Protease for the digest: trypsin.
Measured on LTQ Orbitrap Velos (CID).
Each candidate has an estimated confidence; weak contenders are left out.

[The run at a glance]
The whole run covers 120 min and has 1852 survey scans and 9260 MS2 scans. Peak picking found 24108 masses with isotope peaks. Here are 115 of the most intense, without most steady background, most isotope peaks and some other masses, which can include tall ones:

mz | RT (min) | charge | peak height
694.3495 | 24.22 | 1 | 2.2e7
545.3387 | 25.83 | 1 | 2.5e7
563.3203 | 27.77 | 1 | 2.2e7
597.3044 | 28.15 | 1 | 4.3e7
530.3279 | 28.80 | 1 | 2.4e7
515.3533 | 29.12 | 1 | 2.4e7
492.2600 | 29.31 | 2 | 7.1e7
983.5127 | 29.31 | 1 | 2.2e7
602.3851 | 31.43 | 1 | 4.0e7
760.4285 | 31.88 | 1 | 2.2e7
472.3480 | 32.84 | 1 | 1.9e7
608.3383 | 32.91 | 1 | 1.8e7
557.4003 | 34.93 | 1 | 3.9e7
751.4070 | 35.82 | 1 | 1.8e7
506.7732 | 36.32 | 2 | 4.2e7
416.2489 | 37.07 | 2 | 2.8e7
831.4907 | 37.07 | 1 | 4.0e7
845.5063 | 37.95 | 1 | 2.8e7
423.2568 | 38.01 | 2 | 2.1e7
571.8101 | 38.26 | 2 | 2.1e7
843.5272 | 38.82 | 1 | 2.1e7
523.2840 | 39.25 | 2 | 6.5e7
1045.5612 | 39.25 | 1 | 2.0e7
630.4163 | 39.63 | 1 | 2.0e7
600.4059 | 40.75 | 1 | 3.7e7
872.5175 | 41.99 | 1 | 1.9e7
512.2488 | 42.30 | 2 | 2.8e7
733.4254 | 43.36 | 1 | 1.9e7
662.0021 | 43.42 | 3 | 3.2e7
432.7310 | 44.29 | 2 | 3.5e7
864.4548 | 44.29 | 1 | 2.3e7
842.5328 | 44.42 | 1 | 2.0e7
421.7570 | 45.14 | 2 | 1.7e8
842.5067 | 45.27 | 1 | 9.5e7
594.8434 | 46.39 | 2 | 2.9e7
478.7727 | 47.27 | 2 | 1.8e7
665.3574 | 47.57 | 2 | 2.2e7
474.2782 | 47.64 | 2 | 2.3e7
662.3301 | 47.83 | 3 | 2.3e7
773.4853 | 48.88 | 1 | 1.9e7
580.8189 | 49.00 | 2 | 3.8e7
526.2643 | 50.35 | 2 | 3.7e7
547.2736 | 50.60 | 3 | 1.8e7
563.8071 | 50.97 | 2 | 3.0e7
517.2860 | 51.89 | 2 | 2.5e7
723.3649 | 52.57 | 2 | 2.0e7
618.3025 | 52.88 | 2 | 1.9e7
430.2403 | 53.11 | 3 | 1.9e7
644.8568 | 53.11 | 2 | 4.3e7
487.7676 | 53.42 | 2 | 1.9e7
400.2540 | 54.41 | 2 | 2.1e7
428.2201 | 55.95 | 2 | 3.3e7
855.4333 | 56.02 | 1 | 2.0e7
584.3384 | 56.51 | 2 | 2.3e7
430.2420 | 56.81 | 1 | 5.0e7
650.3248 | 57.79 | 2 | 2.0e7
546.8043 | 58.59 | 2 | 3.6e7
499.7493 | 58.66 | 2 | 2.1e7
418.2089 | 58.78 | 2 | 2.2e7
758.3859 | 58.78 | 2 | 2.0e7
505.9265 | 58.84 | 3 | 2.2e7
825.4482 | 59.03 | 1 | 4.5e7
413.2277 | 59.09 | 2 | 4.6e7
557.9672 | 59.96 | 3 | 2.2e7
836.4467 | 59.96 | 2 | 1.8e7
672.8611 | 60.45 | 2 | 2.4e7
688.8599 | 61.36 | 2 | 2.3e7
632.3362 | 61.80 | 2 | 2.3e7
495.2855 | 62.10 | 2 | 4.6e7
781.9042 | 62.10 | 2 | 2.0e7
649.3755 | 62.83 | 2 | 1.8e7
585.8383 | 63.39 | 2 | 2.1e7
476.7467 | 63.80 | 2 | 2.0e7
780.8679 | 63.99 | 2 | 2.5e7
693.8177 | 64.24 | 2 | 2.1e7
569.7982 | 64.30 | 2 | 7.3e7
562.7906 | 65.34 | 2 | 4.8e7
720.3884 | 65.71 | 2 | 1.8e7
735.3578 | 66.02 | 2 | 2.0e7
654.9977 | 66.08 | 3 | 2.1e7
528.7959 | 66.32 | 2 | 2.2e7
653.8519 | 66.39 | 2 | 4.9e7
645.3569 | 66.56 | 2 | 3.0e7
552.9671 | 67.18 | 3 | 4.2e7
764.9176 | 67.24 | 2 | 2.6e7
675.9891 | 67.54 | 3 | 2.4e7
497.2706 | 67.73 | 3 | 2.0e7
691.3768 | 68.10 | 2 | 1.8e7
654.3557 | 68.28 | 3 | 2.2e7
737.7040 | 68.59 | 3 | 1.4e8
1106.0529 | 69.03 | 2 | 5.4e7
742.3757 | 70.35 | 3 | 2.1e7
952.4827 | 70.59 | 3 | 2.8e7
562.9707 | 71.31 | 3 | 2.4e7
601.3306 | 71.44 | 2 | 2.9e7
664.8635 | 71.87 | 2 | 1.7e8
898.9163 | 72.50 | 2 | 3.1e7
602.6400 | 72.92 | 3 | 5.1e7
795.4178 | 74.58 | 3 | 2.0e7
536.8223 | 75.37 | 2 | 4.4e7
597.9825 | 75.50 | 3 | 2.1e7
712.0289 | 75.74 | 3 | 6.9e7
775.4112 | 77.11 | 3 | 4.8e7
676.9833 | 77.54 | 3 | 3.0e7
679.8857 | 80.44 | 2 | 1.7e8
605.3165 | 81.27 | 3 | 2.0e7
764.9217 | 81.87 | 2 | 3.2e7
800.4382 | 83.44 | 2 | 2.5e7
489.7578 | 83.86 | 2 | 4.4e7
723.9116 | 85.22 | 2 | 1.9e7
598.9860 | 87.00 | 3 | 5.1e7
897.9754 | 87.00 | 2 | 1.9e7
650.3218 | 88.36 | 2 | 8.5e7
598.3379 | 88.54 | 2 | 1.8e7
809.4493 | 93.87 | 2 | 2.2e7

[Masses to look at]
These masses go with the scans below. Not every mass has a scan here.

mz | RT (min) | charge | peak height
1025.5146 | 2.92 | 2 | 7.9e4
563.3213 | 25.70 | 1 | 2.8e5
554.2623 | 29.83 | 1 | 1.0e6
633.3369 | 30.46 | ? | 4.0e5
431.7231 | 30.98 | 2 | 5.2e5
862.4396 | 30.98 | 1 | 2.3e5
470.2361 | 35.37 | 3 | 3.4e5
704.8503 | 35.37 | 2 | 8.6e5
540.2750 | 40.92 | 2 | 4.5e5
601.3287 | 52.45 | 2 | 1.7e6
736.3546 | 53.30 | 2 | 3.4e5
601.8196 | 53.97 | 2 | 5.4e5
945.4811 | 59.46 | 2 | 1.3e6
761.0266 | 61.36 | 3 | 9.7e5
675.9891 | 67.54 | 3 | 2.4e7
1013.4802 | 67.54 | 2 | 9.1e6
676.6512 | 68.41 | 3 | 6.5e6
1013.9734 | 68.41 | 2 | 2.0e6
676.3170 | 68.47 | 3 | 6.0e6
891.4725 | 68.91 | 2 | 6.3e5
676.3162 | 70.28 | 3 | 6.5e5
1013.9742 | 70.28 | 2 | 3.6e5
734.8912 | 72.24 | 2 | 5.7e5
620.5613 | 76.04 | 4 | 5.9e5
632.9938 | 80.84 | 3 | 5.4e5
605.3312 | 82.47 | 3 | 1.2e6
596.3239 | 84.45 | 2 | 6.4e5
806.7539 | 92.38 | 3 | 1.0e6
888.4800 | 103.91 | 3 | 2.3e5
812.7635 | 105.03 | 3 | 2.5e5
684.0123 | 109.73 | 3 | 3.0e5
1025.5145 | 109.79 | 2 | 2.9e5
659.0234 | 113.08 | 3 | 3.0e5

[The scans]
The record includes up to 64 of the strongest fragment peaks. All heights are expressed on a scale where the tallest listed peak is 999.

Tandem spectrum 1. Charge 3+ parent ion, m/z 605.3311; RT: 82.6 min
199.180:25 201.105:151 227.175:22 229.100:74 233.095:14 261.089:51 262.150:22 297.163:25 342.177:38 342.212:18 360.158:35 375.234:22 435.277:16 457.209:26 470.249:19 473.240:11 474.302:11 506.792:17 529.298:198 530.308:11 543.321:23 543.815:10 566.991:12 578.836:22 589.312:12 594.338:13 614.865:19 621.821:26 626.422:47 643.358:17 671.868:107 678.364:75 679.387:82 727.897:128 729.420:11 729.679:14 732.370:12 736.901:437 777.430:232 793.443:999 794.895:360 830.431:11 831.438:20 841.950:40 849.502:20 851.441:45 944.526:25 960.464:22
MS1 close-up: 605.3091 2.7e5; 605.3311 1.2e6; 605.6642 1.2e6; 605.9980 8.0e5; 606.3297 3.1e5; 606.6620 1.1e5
Annotation: nothing assigned
Candidates, best first: not identified

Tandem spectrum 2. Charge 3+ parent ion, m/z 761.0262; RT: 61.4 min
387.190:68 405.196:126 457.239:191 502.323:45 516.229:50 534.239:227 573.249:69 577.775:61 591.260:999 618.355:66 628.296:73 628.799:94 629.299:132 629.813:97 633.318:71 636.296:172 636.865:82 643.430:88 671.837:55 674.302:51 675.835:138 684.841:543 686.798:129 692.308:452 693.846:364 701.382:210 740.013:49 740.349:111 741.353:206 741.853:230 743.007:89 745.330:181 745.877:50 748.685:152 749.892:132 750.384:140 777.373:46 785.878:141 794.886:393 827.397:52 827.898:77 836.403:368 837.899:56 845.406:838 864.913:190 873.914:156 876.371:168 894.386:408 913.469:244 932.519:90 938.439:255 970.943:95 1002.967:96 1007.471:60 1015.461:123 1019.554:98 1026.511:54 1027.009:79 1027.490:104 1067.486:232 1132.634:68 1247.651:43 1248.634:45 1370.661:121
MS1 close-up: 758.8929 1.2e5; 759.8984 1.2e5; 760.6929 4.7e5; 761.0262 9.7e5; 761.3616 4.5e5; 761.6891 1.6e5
Annotation: 405.20: y3 +EEK, 534.24: y4 +E, 591.26: y5 +G, 692.31: y6 +T, 894.39: y8 +MA, 1007.47: y9 +L, 636.30: y11^2+ +YT, 693.85: b13^2+, 794.89: b15^2+ +MA, 845.41: b16^2+ +T, 873.91: b17^2+ +G, 938.44: b18^2+ +E, 1002.97: b19^2+ +E, 1067.49: b20^2+ +E, 387.19: y3-H2O, 516.23: y4-H2O, 573.25: y5-H2O, 674.30: y6-H2O, 745.33: y7-H2O, 876.37: y8-H2O, 970.94: y18-H2O^2+, 1027.49: y19-H2O^2+, 577.78: b11-H2O^2+, 628.30: b12-H2O^2+, 684.84: b13-H2O^2+, 836.40: b16-H2O^2+, 864.91: b17-H2O^2+, 628.80: b12-H2O^2+ iso1, 629.30: b12-H2O^2+ iso2
Candidates, best first:
1) AHIVDSSPTTYTLMATGEEEK picked at isotope +1	99%

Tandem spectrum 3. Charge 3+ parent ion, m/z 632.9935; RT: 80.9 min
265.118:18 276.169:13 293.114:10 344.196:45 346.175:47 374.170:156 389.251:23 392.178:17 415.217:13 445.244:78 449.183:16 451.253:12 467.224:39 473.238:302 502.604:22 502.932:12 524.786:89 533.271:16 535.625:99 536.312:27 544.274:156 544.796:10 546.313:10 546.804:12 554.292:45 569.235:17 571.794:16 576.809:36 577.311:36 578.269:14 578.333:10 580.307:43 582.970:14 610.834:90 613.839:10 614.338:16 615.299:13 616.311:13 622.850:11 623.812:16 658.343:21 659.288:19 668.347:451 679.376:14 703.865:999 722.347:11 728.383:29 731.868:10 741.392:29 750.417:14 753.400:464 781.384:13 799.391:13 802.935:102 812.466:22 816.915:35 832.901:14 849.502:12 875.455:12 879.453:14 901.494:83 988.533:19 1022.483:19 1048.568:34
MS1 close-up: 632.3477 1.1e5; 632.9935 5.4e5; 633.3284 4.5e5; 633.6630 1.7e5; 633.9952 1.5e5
Annotation: 554.29: y11^2+, 610.83: y12^2+ +L, 668.35: y13^2+ +D, 703.87: y14^2+ +A, 753.40: y15^2+ +V, 502.60: y15^3+, 802.94: y16^2+ +V, 535.63: y16^3+, 293.11: b2 +EY, 392.18: b3 +V, 875.46: y17-H2O^2+, 374.17: b3-H2O, 473.24: b4-H2O, 544.27: b5-H2O, 265.12: a2
Candidates, best first:
1) EYVVADLPGLIEGAHEGK	90%

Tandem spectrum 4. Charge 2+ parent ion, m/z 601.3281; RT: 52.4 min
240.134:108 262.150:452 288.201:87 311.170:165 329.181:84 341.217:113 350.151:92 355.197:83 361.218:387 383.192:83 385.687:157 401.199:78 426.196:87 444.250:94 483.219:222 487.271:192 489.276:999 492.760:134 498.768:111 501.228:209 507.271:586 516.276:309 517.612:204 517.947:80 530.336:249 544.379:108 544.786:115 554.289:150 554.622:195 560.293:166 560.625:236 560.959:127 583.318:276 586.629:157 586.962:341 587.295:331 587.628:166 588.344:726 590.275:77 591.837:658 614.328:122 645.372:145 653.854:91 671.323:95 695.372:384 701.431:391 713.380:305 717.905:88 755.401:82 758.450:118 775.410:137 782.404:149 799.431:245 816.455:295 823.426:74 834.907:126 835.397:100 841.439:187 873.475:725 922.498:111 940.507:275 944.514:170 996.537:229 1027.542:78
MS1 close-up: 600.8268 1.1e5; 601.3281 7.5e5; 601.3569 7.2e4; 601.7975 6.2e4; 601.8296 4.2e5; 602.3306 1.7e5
Annotation: 262.15: y2 +SR, 361.22: y3 +V, 489.28: y4 +Q, 588.34: y5 +V, 701.43: y6 +L, 816.46: y7 +D, 873.48: y8 +G, 944.51: y9 +A, 516.28: y10^2+ +S, 544.79: y11^2+ +G, 329.18: b4, 501.23: b6 +GD, 713.38: b8 +LV, 841.44: b9 +Q, 940.51: b10 +V, 1027.54: b11 +S, 799.43: y7-NH3, 507.27: y10-H2O^2+, 240.13: b3-H2O, 311.17: b4-H2O, 483.22: b6-H2O, 695.37: b8-H2O, 823.43: b9-H2O, 922.50: b10-H2O, 341.22: int. LVQ
Candidates, best first:
1) LGSAGDLVQVSR	99%

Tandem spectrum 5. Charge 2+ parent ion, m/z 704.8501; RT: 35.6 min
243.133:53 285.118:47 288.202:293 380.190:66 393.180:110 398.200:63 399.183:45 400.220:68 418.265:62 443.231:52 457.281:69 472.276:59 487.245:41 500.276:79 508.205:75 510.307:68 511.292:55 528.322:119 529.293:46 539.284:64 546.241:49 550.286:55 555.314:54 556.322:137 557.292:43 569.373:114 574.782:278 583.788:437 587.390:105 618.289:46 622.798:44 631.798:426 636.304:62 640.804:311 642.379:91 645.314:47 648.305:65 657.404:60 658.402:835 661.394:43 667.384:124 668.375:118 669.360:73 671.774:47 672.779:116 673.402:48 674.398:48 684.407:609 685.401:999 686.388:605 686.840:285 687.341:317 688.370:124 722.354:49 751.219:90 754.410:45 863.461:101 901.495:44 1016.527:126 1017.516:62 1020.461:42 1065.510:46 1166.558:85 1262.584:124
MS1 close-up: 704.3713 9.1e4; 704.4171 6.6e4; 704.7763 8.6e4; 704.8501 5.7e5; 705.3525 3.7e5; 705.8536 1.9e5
Annotation: 393.18: y3 +MDK, 508.21: y4 +D, 636.30: y5 +K, 863.46: y7 +VK, 1065.51: y9 +SD, 1166.56: y10 +T, 583.79: y10^2+, 648.31: y11^2+ +E, 243.13: b2 +IE, 546.24: b5 +TSD, 645.31: b6 +V, 901.50: b8 +KK, 1016.53: b9 +D, 1262.58: b11 +MD, 631.80: b11^2+, 618.29: y5-H2O, 574.78: y10-H2O^2+, 622.80: b11-H2O^2+
Candidates, best first:
1) IETSDVKKDMDK	99%

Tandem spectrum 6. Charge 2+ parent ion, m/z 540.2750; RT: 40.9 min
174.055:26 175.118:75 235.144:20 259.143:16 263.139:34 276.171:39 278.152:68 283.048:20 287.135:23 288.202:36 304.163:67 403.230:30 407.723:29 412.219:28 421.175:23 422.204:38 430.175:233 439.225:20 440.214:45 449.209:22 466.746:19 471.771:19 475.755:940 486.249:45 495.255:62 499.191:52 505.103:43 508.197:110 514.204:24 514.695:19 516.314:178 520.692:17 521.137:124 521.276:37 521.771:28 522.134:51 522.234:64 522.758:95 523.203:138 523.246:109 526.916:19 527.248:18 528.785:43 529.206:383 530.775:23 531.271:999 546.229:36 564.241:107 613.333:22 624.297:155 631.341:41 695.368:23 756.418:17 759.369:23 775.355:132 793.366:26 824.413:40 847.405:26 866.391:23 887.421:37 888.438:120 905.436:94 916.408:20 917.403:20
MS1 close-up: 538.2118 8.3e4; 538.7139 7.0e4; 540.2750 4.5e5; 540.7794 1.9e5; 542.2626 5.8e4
Annotation: 175.12: y1 +R, 304.16: y2 +E, 403.23: y3 +V, 516.31: y4 +L, 631.34: y5 +D, 475.76: y7^2+ +YR, 449.21: b3 +EYR, 564.24: b4 +D, 905.44: b7 +LVE, 287.14: y2-NH3, 613.33: y5-H2O, 466.75: y7-H2O^2+, 546.23: b4-H2O, 759.37: b6-NH3, 887.42: b7-H2O, 531.27: p-H2O^2+
Candidates, best first:
1) EYRDLVER	95%

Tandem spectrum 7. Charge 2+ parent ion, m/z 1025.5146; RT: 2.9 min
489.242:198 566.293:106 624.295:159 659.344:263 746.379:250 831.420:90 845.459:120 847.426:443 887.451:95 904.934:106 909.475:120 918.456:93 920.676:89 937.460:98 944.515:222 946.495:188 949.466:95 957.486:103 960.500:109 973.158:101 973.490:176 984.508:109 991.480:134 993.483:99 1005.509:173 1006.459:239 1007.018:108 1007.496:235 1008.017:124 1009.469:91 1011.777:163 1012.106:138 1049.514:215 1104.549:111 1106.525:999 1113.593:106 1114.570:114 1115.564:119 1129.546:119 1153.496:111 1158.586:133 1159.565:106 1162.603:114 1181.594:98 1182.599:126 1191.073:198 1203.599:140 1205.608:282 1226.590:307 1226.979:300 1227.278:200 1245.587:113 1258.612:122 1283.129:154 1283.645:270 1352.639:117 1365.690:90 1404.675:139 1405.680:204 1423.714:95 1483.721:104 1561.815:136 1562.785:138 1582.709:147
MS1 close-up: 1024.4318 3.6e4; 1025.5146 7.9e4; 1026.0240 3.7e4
Annotation: 489.24: y5, 659.34: y7 +GL, 746.38: y8 +S, 847.43: y9 +T, 946.50: y10 +V, 1049.51: y11 +C, 1106.53: y12 +G, 1205.61: y13 +V, 1352.64: y14 +F, 1582.71: y16 +DD, 904.93: y18^2+ +LI, 944.52: b8, 1104.55: b10 +GC, 1203.60: b11 +V, 1561.82: b15, 984.51: b9-NH3
Candidates, best first:
1) IQLIDDFVGCVTSGLGADAR	99%

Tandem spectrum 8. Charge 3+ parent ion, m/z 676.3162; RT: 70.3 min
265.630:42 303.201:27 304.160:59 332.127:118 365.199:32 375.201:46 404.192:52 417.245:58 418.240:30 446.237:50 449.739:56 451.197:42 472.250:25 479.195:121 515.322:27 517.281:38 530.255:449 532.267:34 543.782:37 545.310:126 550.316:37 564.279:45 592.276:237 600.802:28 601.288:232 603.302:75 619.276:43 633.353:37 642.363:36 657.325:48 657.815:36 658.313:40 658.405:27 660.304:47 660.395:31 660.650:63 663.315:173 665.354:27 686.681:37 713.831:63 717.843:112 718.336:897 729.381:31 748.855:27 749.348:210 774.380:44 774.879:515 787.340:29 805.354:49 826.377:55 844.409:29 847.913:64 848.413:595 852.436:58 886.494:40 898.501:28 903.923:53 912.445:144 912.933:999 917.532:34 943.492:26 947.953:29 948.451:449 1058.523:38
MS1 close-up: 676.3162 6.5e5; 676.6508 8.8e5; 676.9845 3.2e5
Annotation: 304.16: y2 +ER, 530.26: y4 +PE, 265.63: y4^2+, 601.29: y5 +A, 729.38: y6 +K, 365.20: y6^2+, 844.41: y7 +D, 718.34: y12^2+, 774.88: y13^2+ +L, 848.41: y14^2+ +F, 912.93: y15^2+ +E, 948.45: y16^2+ +A, 332.13: b3 +MAE, 479.20: b4 +F, 592.28: b5 +L, 663.32: b6 +A, 826.38: b7 +Y, 713.83: b12^2+, 749.35: b13^2+ +A, 903.92: y15-H2O^2+, 451.20: a4, 564.28: a5
Candidates, best first:
1) MAEFLAYDQ[Deamidated]IDKAPEER	95%

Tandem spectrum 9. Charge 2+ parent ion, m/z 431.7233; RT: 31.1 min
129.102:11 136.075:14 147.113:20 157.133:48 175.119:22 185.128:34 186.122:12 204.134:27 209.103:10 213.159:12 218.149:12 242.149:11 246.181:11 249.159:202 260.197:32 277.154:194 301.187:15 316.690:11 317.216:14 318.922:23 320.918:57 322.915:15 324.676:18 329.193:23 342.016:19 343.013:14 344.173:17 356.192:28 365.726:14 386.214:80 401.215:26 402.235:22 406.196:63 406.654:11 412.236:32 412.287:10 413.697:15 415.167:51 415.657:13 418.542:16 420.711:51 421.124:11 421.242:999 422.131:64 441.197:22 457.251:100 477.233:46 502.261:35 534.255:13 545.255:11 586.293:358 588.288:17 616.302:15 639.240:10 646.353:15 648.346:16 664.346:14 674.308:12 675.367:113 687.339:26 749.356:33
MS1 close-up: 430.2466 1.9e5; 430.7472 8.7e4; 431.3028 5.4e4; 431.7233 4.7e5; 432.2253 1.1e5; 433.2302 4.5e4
Annotation: 175.12: y1 +R, 329.19: y3 +GP, 386.21: y4 +G, 457.25: y5 +A, 586.29: y6 +E, 749.36: y7 +Y, 277.15: b2 +IY, 406.20: b3 +E, 477.23: b4 +A, 534.26: b5 +G, 249.16: a2, 136.08: Imm-Y
Candidates, best first:
1) IYEAGGPR	99%

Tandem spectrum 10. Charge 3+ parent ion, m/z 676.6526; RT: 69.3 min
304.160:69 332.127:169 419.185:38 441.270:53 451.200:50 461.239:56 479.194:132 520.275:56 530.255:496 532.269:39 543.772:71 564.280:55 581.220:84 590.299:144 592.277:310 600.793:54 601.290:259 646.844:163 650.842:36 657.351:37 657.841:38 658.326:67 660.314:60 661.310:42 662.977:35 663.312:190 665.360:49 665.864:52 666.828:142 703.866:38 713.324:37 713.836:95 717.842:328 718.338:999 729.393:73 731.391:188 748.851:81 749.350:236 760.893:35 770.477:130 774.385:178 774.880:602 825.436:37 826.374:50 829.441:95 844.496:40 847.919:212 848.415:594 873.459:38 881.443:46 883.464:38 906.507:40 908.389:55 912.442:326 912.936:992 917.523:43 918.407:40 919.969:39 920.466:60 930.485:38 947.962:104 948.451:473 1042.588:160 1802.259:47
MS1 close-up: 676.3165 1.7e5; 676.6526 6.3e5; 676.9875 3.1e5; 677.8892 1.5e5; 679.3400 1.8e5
Annotation: 304.16: y2 +ER, 530.26: y4 +PE, 601.29: y5 +A, 729.39: y6 +K, 543.77: y9^2+ +Q[Deamidated]ID, 718.34: y12^2+ +AYD, 774.88: y13^2+ +L, 848.42: y14^2+ +F, 912.94: y15^2+ +E, 948.45: y16^2+ +A, 332.13: b3 +MAE, 479.19: b4 +F, 592.28: b5 +L, 663.31: b6 +A, 826.37: b7 +Y, 713.84: b12^2+, 749.35: b13^2+ +A, 918.41: b16-NH3^2+, 451.20: a4, 564.28: a5, 461.24: int. AEFL
Candidates, best first:
1) MAEFLAYDQ[Deamidated]IDKAPEER picked at isotope +1	85%

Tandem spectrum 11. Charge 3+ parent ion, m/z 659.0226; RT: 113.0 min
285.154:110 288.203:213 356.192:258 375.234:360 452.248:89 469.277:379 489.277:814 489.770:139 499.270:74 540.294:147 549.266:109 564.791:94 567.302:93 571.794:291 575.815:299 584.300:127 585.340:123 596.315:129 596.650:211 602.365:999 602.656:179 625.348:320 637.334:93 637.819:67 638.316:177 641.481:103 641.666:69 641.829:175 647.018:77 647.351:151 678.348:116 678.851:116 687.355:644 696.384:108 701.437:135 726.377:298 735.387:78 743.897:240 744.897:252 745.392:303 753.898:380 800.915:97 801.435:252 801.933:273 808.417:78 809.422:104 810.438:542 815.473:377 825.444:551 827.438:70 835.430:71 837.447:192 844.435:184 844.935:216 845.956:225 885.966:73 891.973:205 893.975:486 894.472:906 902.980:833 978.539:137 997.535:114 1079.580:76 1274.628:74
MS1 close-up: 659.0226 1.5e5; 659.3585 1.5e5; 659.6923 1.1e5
Annotation: 288.20: y2 +LR, 375.23: y3 +S, 489.28: y4 +N, 602.37: y5 +I, 701.44: y6 +V, 815.47: y7 +N, 978.54: y8 +Y, 489.77: y8^2+, 1079.58: y9 +T, 540.29: y9^2+, 575.82: y10^2+ +A, 625.35: y11^2+ +V, 696.38: y13^2+ +AA, 753.90: y14^2+ +D, 810.44: y15^2+ +L, 845.96: y16^2+ +A, 902.98: y17^2+ +N, 285.15: b3 +GIN, 356.19: b4 +A, 469.28: b5 +L, 584.30: b6 +D, 726.38: b8 +AA, 825.44: b9 +V, 997.54: b11 +AT, 1274.63: b13 +YN, 585.34: y5-NH3, 567.30: y10-NH3^2+, 744.90: y14-H2O^2+, 745.39: y14-NH3^2+, 801.44: y15-H2O^2+, 801.93: y15-NH3^2+, 837.45: y16-NH3^2+, 893.98: y17-H2O^2+, 894.47: y17-NH3^2+, 452.25: b5-NH3, 637.33: b7-H2O, 638.32: b7-NH3, 808.42: b9-NH3
Candidates, best first:
1) GINALDAAVATYNVINSLR	99%

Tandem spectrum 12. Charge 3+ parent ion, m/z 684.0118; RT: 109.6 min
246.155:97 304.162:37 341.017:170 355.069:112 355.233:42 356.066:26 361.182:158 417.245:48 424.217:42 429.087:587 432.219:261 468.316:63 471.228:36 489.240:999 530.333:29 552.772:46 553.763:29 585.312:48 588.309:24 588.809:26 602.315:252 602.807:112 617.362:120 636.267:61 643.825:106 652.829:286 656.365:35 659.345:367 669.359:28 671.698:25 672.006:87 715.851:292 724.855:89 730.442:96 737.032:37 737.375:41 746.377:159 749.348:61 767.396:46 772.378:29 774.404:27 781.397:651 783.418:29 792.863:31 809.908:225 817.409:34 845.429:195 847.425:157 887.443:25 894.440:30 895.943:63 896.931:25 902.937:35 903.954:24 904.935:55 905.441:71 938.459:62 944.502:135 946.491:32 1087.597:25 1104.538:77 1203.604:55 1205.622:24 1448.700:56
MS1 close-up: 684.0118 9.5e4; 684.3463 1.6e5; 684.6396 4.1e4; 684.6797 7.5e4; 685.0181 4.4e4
The same neutral mass as scan 7, in a different charge state, but 107 min later. The peaks in common include that scan's b10, b11, y5, y7, y8, y9, y10 and y18^2+.
Annotation: 246.16: y2 +AR, 361.18: y3 +D, 432.22: y4 +A, 489.24: y5 +G, 659.35: y7 +GL, 746.38: y8 +S, 847.43: y9 +T, 424.22: y9^2+, 946.49: y10 +V, 553.76: y12^2+ +GC, 904.94: y18^2+, 355.23: b3 +IQL, 468.32: b4 +I, 845.43: b7 +DDF, 944.50: b8 +V, 1104.54: b10 +GC, 1203.60: b11 +V, 1448.70: b14 +TSG, 471.23: y5-H2O, 895.94: y18-H2O^2+, 304.16: int. FVG, 905.44: y18^2+ iso1
Candidates, best first:
1) IQLIDDFVGCVTSGLGADAR	99%

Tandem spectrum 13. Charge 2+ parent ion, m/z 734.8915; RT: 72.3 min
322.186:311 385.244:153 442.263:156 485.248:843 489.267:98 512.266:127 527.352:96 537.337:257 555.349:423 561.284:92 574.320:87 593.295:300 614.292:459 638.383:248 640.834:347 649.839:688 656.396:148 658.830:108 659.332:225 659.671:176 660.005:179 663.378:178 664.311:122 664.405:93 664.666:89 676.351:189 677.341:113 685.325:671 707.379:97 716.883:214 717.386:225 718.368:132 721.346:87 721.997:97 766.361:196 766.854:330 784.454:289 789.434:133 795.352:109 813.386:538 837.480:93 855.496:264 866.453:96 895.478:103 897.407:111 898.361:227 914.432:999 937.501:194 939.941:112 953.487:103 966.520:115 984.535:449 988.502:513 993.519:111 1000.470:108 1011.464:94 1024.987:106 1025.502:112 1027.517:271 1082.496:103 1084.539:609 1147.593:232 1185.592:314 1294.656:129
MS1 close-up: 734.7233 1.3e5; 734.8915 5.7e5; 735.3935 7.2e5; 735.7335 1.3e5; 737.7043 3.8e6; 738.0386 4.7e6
Annotation: 322.19: y2 +FR, 485.25: y3 +Y, 614.29: y4 +E, 685.33: y5 +A, 813.39: y6 +Q, 914.43: y7 +T, 1027.52: y8 +L, 1084.54: y9 +G, 1185.59: y10 +T, 593.30: y10^2+, 649.84: y11^2+ +L, 385.24: b4, 442.26: b5 +G, 555.35: b6 +L, 656.40: b7 +T, 784.45: b8 +Q, 855.50: b9 +A, 984.54: b10 +E, 1147.59: b11 +Y, 1294.66: b12 +F, 897.41: y7-NH3, 640.83: y11-H2O^2+, 676.35: y12-H2O^2+, 537.34: b6-H2O, 638.38: b7-H2O, 837.48: b9-H2O, 966.52: b10-H2O, 527.35: a6
Candidates, best first:
1) VALTGLTQAEYFR	99%

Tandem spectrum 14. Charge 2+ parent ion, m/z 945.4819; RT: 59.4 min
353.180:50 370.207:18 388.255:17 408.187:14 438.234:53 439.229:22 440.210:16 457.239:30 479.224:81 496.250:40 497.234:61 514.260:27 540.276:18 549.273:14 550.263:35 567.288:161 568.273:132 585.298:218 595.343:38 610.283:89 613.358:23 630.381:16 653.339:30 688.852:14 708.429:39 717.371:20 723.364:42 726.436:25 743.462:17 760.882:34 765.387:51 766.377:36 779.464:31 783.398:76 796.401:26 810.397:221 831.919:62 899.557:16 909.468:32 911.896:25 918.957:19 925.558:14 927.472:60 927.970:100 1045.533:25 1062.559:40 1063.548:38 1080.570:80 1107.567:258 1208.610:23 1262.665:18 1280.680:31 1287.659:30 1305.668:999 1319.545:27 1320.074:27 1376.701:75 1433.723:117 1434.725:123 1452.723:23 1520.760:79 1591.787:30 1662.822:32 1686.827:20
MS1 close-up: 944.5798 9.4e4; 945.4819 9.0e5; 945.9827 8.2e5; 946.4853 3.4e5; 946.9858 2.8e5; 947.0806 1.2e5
Annotation: 438.23: y4, 610.28: y6 +GD, 723.36: y7 +L, 810.40: y8 +S, 909.47: y9 +V, 1107.57: y11 +PT, 1208.61: y12 +T, 1305.67: y13 +P, 653.34: y13^2+, 1376.70: y14 +A, 688.85: y14^2+, 1433.72: y15 +G, 717.37: y15^2+, 1520.76: y16 +S, 760.88: y16^2+, 1591.79: y17 +A, 796.40: y17^2+, 1662.82: y18 +A, 831.92: y18^2+, 370.21: b4, 457.24: b5 +S, 514.26: b6 +G, 585.30: b7 +A, 783.40: b9 +PT, 1080.57: b12 +PTV, 1280.68: b14 +SL, 1452.72: b16 +GD, 1686.83: b18 +YA, 1287.66: y13-H2O, 353.18: b4-NH3, 439.23: b5-H2O, 440.21: b5-NH3, 496.25: b6-H2O, 497.23: b6-NH3, 567.29: b7-H2O, 568.27: b7-NH3, 765.39: b9-H2O, 766.38: b9-NH3, 1062.56: b12-H2O, 1063.55: b12-NH3, 1262.67: b14-H2O, 1434.73: b16-H2O
Candidates, best first:
1) QVAASGAPTPTVSLGDYAGK	99%

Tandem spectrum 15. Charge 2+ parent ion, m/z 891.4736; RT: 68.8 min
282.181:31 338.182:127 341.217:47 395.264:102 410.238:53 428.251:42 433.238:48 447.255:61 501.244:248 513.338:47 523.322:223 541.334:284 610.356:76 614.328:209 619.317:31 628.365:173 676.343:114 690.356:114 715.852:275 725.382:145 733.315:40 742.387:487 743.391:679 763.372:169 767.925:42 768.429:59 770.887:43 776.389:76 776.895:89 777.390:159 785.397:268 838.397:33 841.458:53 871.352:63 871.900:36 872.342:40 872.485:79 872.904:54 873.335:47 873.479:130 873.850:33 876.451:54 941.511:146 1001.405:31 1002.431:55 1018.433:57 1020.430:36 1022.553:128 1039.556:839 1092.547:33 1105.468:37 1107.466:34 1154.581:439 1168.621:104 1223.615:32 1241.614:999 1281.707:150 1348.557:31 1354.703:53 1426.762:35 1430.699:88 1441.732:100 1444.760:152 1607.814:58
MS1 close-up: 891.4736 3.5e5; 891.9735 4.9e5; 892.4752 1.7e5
Annotation: 338.18: y2 +YR, 501.24: y3 +Y, 614.33: y4 +L, 742.39: y5 +Q, 841.46: y6 +V, 1039.56: y8 +PT, 1154.58: y9 +D, 1241.61: y10 +S, 1354.70: y11 +L, 1441.73: y12 +S, 785.40: y13^2+ +Q, 341.22: b3 +VIQ, 428.25: b4 +S, 541.33: b5 +L, 628.37: b6 +S, 743.39: b7 +D, 1168.62: b11, 1281.71: b12 +L, 1444.76: b13 +Y, 776.39: y13-H2O^2+, 410.24: b4-H2O, 523.32: b5-H2O, 610.36: b6-H2O, 725.38: b7-H2O, 1022.55: b10-H2O, 1426.76: b13-H2O, 513.34: a5, 776.90: y13-H2O^2+ iso1, 777.39: y13-H2O^2+ iso2
Candidates, best first:
1) VIQSLSDPTVQLYYR	99%

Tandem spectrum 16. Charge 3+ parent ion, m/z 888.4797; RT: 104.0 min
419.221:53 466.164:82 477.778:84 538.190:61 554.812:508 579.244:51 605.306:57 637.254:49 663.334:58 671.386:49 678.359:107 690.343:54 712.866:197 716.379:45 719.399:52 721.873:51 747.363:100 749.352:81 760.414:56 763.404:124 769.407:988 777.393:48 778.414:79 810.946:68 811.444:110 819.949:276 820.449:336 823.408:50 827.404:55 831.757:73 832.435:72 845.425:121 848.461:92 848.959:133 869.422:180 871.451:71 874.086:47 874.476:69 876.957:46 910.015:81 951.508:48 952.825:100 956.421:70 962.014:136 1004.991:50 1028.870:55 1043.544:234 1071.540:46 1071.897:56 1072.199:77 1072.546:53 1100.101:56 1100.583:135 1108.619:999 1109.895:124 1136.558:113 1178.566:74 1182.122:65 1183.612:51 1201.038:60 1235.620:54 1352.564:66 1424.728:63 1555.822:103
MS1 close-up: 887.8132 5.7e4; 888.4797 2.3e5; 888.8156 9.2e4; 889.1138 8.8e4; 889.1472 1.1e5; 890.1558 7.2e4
Annotation: 477.78: y8^2+, 1108.62: y10 +PG, 554.81: y10^2+, 910.02: y17^2+, 716.38: b7, 845.43: b8 +E, 1555.82: b15, 1424.73: b14-H2O
Candidates, best first:
1) TATVETLEPSQVVSIPGPPLLDLMR	60%

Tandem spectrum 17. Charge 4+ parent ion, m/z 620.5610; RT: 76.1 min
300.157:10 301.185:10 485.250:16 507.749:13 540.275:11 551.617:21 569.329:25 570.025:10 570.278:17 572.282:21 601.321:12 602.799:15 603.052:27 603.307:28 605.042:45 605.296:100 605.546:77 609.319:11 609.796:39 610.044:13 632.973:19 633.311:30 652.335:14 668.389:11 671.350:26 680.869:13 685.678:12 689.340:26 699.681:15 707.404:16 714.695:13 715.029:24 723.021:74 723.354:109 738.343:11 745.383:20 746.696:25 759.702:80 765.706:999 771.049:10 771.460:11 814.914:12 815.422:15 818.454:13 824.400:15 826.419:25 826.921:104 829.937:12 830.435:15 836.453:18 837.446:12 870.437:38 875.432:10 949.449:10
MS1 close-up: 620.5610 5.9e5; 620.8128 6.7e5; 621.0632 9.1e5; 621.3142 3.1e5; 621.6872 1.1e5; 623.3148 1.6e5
Annotation: nothing assigned
Candidates, best first: unknown

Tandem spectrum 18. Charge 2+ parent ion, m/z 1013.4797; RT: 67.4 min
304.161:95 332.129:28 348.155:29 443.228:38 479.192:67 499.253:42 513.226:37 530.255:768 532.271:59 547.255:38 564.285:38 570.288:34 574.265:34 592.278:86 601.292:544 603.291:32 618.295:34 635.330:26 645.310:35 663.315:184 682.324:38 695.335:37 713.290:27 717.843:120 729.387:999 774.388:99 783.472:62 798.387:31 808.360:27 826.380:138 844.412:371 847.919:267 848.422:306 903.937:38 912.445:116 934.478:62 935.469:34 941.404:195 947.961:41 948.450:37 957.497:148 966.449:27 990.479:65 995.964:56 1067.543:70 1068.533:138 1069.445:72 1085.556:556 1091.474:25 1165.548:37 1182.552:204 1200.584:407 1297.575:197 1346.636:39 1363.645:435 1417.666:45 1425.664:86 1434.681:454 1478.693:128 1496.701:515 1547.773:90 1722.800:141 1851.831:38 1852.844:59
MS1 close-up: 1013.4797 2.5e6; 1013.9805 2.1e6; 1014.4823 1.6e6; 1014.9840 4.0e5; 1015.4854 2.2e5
Relative to scan 8, this peptide measures about 0.98 Da lighter. Shared peaks include scan 8's b5, b6, b7, y2, y4, y5, y6 and y7. Moved by the same mass, divided by the ion's charge: scan 8's y12^2+ to 717.84, y13^2+ to 774.39, y14^2+ to 847.92, y15^2+ to 912.45, y16^2+ to 947.96.
Annotation: 304.16: y2 +ER, 530.26: y4 +PE, 601.29: y5 +A, 729.39: y6 +K, 844.41: y7 +D, 957.50: y8 +I, 1085.56: y9 +Q, 1200.58: y10 +D, 1363.65: y11 +Y, 682.32: y11^2+, 1434.68: y12 +A, 717.84: y12^2+, 1547.77: y13 +L, 774.39: y13^2+, 847.92: y14^2+ +F, 912.45: y15^2+ +E, 947.96: y16^2+ +A, 332.13: b3 +MAE, 479.19: b4 +F, 592.28: b5 +L, 663.32: b6 +A, 826.38: b7 +Y, 941.40: b8 +D, 1182.55: b10 +QI, 1297.58: b11 +D, 1425.66: b12 +K, 1496.70: b13 +A, 1722.80: b15 +PE, 1851.83: b16 +E, 513.23: y4-NH3, 1067.54: y9-H2O, 1068.53: y9-NH3, 1417.67: y12-NH3, 903.94: y15-NH3^2+, 574.27: b5-H2O, 645.31: b6-H2O, 808.36: b7-H2O, 1478.69: b13-H2O, 564.29: a5, 798.39: a7, 348.16: int. AEF, 848.42: y14^2+ iso1, 1852.84: b16 iso1
Candidates, best first:
1) MAEFLAYDQIDKAPEER	99%

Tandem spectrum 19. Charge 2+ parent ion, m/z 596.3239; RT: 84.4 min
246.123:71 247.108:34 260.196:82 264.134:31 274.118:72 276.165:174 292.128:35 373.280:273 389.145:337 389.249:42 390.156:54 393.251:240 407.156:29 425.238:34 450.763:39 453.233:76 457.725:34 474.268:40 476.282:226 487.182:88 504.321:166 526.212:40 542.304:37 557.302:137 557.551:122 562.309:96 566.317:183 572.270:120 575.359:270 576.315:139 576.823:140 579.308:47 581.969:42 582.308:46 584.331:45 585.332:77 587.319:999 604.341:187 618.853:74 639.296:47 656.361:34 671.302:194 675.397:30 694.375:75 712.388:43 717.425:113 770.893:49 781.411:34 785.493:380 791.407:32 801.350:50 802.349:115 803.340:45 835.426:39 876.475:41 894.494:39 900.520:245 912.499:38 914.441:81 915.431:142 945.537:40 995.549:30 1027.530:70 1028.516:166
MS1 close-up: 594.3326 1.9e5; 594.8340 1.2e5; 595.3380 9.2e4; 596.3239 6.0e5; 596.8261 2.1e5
Annotation: 260.20: y2 +IK, 373.28: y3 +L, 504.32: y4 +M, 575.36: y5 +A, 785.49: y7 +PI, 393.25: y7^2+, 900.52: y8 +D, 450.76: y8^2+, 292.13: b2 +QY, 407.16: b3 +D, 274.12: b2-H2O, 389.15: b3-H2O, 487.18: b4-NH3, 671.30: b6-NH3, 801.35: b7-H2O, 802.35: b7-NH3, 914.44: b8-H2O, 915.43: b8-NH3, 1027.53: b9-H2O, 1028.52: b9-NH3, 264.13: a2, 587.32: p-H2O^2+
Candidates, best first:
1) QYDPIAMLIK	95%

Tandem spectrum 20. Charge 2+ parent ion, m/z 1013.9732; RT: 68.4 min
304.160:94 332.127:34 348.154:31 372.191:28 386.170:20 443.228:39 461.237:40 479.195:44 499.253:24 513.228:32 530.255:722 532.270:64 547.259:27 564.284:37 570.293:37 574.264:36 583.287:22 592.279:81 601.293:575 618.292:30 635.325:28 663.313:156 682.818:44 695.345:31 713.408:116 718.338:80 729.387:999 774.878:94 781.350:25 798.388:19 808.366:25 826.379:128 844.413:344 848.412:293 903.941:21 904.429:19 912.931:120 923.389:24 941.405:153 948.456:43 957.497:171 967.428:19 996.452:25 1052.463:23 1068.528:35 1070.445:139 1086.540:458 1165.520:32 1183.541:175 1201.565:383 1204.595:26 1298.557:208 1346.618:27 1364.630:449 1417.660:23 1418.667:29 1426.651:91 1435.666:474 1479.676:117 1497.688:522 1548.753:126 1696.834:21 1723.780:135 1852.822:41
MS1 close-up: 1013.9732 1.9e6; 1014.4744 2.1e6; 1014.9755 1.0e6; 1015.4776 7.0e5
Same neutral mass as scan 8, at another charge, but 2 min earlier. The peaks in common include scan 8's y5, y6, y7, y12^2+, y13^2+, y14^2+, y15^2+ and y16^2+.
Annotation: 304.16: y2 +ER, 530.26: y4 +PE, 601.29: y5 +A, 729.39: y6 +K, 844.41: y7 +D, 957.50: y8 +I, 1086.54: y9 +Q[Deamidated], 1201.57: y10 +D, 1364.63: y11 +Y, 682.82: y11^2+, 1435.67: y12 +A, 718.34: y12^2+, 1548.75: y13 +L, 774.88: y13^2+, 848.41: y14^2+ +F, 912.93: y15^2+ +E, 948.46: y16^2+ +A, 332.13: b3 +MAE, 479.20: b4 +F, 592.28: b5 +L, 663.31: b6 +A, 826.38: b7 +Y, 941.41: b8 +D, 1070.45: b9 +Q[Deamidated], 1183.54: b10 +I, 1298.56: b11 +D, 1426.65: b12 +K, 1497.69: b13 +A, 1723.78: b15 +PE, 1852.82: b16 +E, 513.23: y4-NH3, 583.29: y5-H2O, 1068.53: y9-H2O, 1346.62: y11-H2O, 1417.66: y12-H2O, 574.26: b5-H2O, 808.37: b7-H2O, 923.39: b8-H2O, 1165.52: b10-H2O, 1479.68: b13-H2O, 564.28: a5, 798.39: a7, 348.15: int. AEF, 461.24: int. AEFL, 1418.67: y12-H2O iso1
Candidates, best first:
1) MAEFLAYDQ[Deamidated]IDKAPEER	99%

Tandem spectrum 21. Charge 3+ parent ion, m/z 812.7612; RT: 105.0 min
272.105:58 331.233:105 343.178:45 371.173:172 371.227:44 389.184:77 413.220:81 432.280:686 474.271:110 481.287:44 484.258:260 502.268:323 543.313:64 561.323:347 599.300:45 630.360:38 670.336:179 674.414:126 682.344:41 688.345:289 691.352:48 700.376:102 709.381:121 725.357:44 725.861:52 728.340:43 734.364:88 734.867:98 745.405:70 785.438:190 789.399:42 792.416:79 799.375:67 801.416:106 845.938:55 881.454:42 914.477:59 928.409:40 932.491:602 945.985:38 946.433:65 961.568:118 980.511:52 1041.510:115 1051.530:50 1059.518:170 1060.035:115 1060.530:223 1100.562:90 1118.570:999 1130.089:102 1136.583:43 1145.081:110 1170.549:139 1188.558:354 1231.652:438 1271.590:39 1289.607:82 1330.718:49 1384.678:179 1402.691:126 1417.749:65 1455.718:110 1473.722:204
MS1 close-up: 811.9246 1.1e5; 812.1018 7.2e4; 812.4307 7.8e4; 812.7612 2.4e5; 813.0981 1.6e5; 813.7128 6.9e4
Annotation: nothing assigned
Candidates, best first: unidentified

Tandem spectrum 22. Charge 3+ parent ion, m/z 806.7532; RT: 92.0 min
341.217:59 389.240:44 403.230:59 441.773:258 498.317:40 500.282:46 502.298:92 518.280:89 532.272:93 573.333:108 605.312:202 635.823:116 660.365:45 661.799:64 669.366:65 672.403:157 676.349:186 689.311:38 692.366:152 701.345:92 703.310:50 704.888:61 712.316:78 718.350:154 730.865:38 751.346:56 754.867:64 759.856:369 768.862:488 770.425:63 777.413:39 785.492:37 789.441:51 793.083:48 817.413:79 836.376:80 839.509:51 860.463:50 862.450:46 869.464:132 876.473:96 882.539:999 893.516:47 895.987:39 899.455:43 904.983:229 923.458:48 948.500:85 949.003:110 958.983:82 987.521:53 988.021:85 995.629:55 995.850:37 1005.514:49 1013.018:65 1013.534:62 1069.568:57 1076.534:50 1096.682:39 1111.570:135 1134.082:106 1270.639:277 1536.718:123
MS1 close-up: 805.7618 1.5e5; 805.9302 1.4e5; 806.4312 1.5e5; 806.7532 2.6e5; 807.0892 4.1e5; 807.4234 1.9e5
Annotation: 403.23: y3 +VER, 502.30: y4 +V, 573.33: y5 +A, 672.40: y6 +V, 785.49: y7 +I, 882.54: y8 +P, 441.77: y8^2+, 995.63: y9 +L, 498.32: y9^2+, 1096.68: y10 +T, 1111.57: y19^2+, 689.31: b6, 836.38: b7 +F, 661.80: b11^2+, 712.32: b12^2+ +T, 1536.72: b13 +L, 768.86: b13^2+, 923.46: b16^2+ +PIV, 958.98: b17^2+ +A, 987.52: y17-H2O^2+, 988.02: y17-NH3^2+, 703.31: b12-H2O^2+, 759.86: b13-H2O^2+
Candidates, best first:
1) PVTEDFFKDNETLPIVAVVER	99%

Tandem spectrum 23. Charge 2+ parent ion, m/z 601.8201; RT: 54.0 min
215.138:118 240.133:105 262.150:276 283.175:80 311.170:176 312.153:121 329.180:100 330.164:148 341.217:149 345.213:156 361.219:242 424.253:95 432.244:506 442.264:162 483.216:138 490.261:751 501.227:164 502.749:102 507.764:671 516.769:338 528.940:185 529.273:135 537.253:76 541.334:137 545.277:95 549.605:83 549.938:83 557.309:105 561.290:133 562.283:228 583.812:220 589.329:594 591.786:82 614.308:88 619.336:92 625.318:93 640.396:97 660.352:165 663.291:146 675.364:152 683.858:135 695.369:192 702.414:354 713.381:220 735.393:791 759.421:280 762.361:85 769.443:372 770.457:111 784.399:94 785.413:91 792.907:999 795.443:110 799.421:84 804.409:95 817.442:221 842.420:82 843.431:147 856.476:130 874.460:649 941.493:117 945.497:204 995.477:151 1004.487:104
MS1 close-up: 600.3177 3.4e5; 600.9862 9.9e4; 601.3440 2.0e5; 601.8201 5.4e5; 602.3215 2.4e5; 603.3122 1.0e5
Against scan 4, the neutral mass is about 0.98 Da heavier. Shared peaks include scan 4's b4, b6, b8, y2 and y3. Shifted by that mass: that scan's b9 to 842.42, b10 to 941.49, y4 to 490.26, y5 to 589.33, y6 to 702.41.
Annotation: 262.15: y2 +SR, 361.22: y3 +V, 490.26: y4 +Q[Deamidated], 589.33: y5 +V, 702.41: y6 +L, 817.44: y7 +D, 874.46: y8 +G, 945.50: y9 +A, 516.77: y10^2+ +S, 545.28: y11^2+ +G, 329.18: b4, 501.23: b6 +GD, 614.31: b7 +L, 713.38: b8 +V, 842.42: b9 +Q[Deamidated], 941.49: b10 +V, 507.76: y10-H2O^2+, 240.13: b3-H2O, 311.17: b4-H2O, 483.22: b6-H2O, 695.37: b8-H2O
Candidates, best first:
1) LGSAGDLVQ[Deamidated]VSR	99%

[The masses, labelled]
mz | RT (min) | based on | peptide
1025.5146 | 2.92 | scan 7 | IQLIDDFVGCVTSGLGADAR
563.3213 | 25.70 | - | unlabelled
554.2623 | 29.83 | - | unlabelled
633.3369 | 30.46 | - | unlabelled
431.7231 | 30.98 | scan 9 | IYEAGGPR
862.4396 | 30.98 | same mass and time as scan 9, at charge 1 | IYEAGGPR
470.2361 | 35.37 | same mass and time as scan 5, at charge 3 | IETSDVKKDMDK
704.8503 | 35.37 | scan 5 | IETSDVKKDMDK
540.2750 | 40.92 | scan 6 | EYRDLVER
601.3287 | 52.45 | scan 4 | LGSAGDLVQVSR
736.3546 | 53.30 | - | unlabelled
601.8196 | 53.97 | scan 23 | LGSAGDLVQ[Deamidated]VSR
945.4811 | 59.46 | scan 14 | QVAASGAPTPTVSLGDYAGK
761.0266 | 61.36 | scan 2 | AHIVDSSPTTYTLMATGEEEK picked at isotope +1
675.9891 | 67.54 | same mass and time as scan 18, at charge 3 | MAEFLAYDQIDKAPEER
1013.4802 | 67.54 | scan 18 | MAEFLAYDQIDKAPEER
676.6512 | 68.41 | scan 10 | MAEFLAYDQ[Deamidated]IDKAPEER picked at isotope +1
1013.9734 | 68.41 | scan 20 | MAEFLAYDQ[Deamidated]IDKAPEER
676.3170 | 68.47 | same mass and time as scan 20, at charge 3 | MAEFLAYDQ[Deamidated]IDKAPEER
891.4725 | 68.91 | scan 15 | VIQSLSDPTVQLYYR
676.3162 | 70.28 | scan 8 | MAEFLAYDQ[Deamidated]IDKAPEER
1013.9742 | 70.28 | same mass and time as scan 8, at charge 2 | MAEFLAYDQ[Deamidated]IDKAPEER
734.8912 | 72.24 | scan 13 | VALTGLTQAEYFR
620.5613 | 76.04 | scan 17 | unlabelled
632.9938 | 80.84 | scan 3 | EYVVADLPGLIEGAHEGK
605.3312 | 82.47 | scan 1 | unlabelled
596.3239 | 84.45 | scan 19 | QYDPIAMLIK
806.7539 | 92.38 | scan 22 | PVTEDFFKDNETLPIVAVVER
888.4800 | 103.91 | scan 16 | TATVETLEPSQVVSIPGPPLLDLMR (uncertain)
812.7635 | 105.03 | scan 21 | unlabelled
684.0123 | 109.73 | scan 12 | IQLIDDFVGCVTSGLGADAR
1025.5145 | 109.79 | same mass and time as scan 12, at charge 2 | IQLIDDFVGCVTSGLGADAR
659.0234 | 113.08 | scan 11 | GINALDAAVATYNVINSLR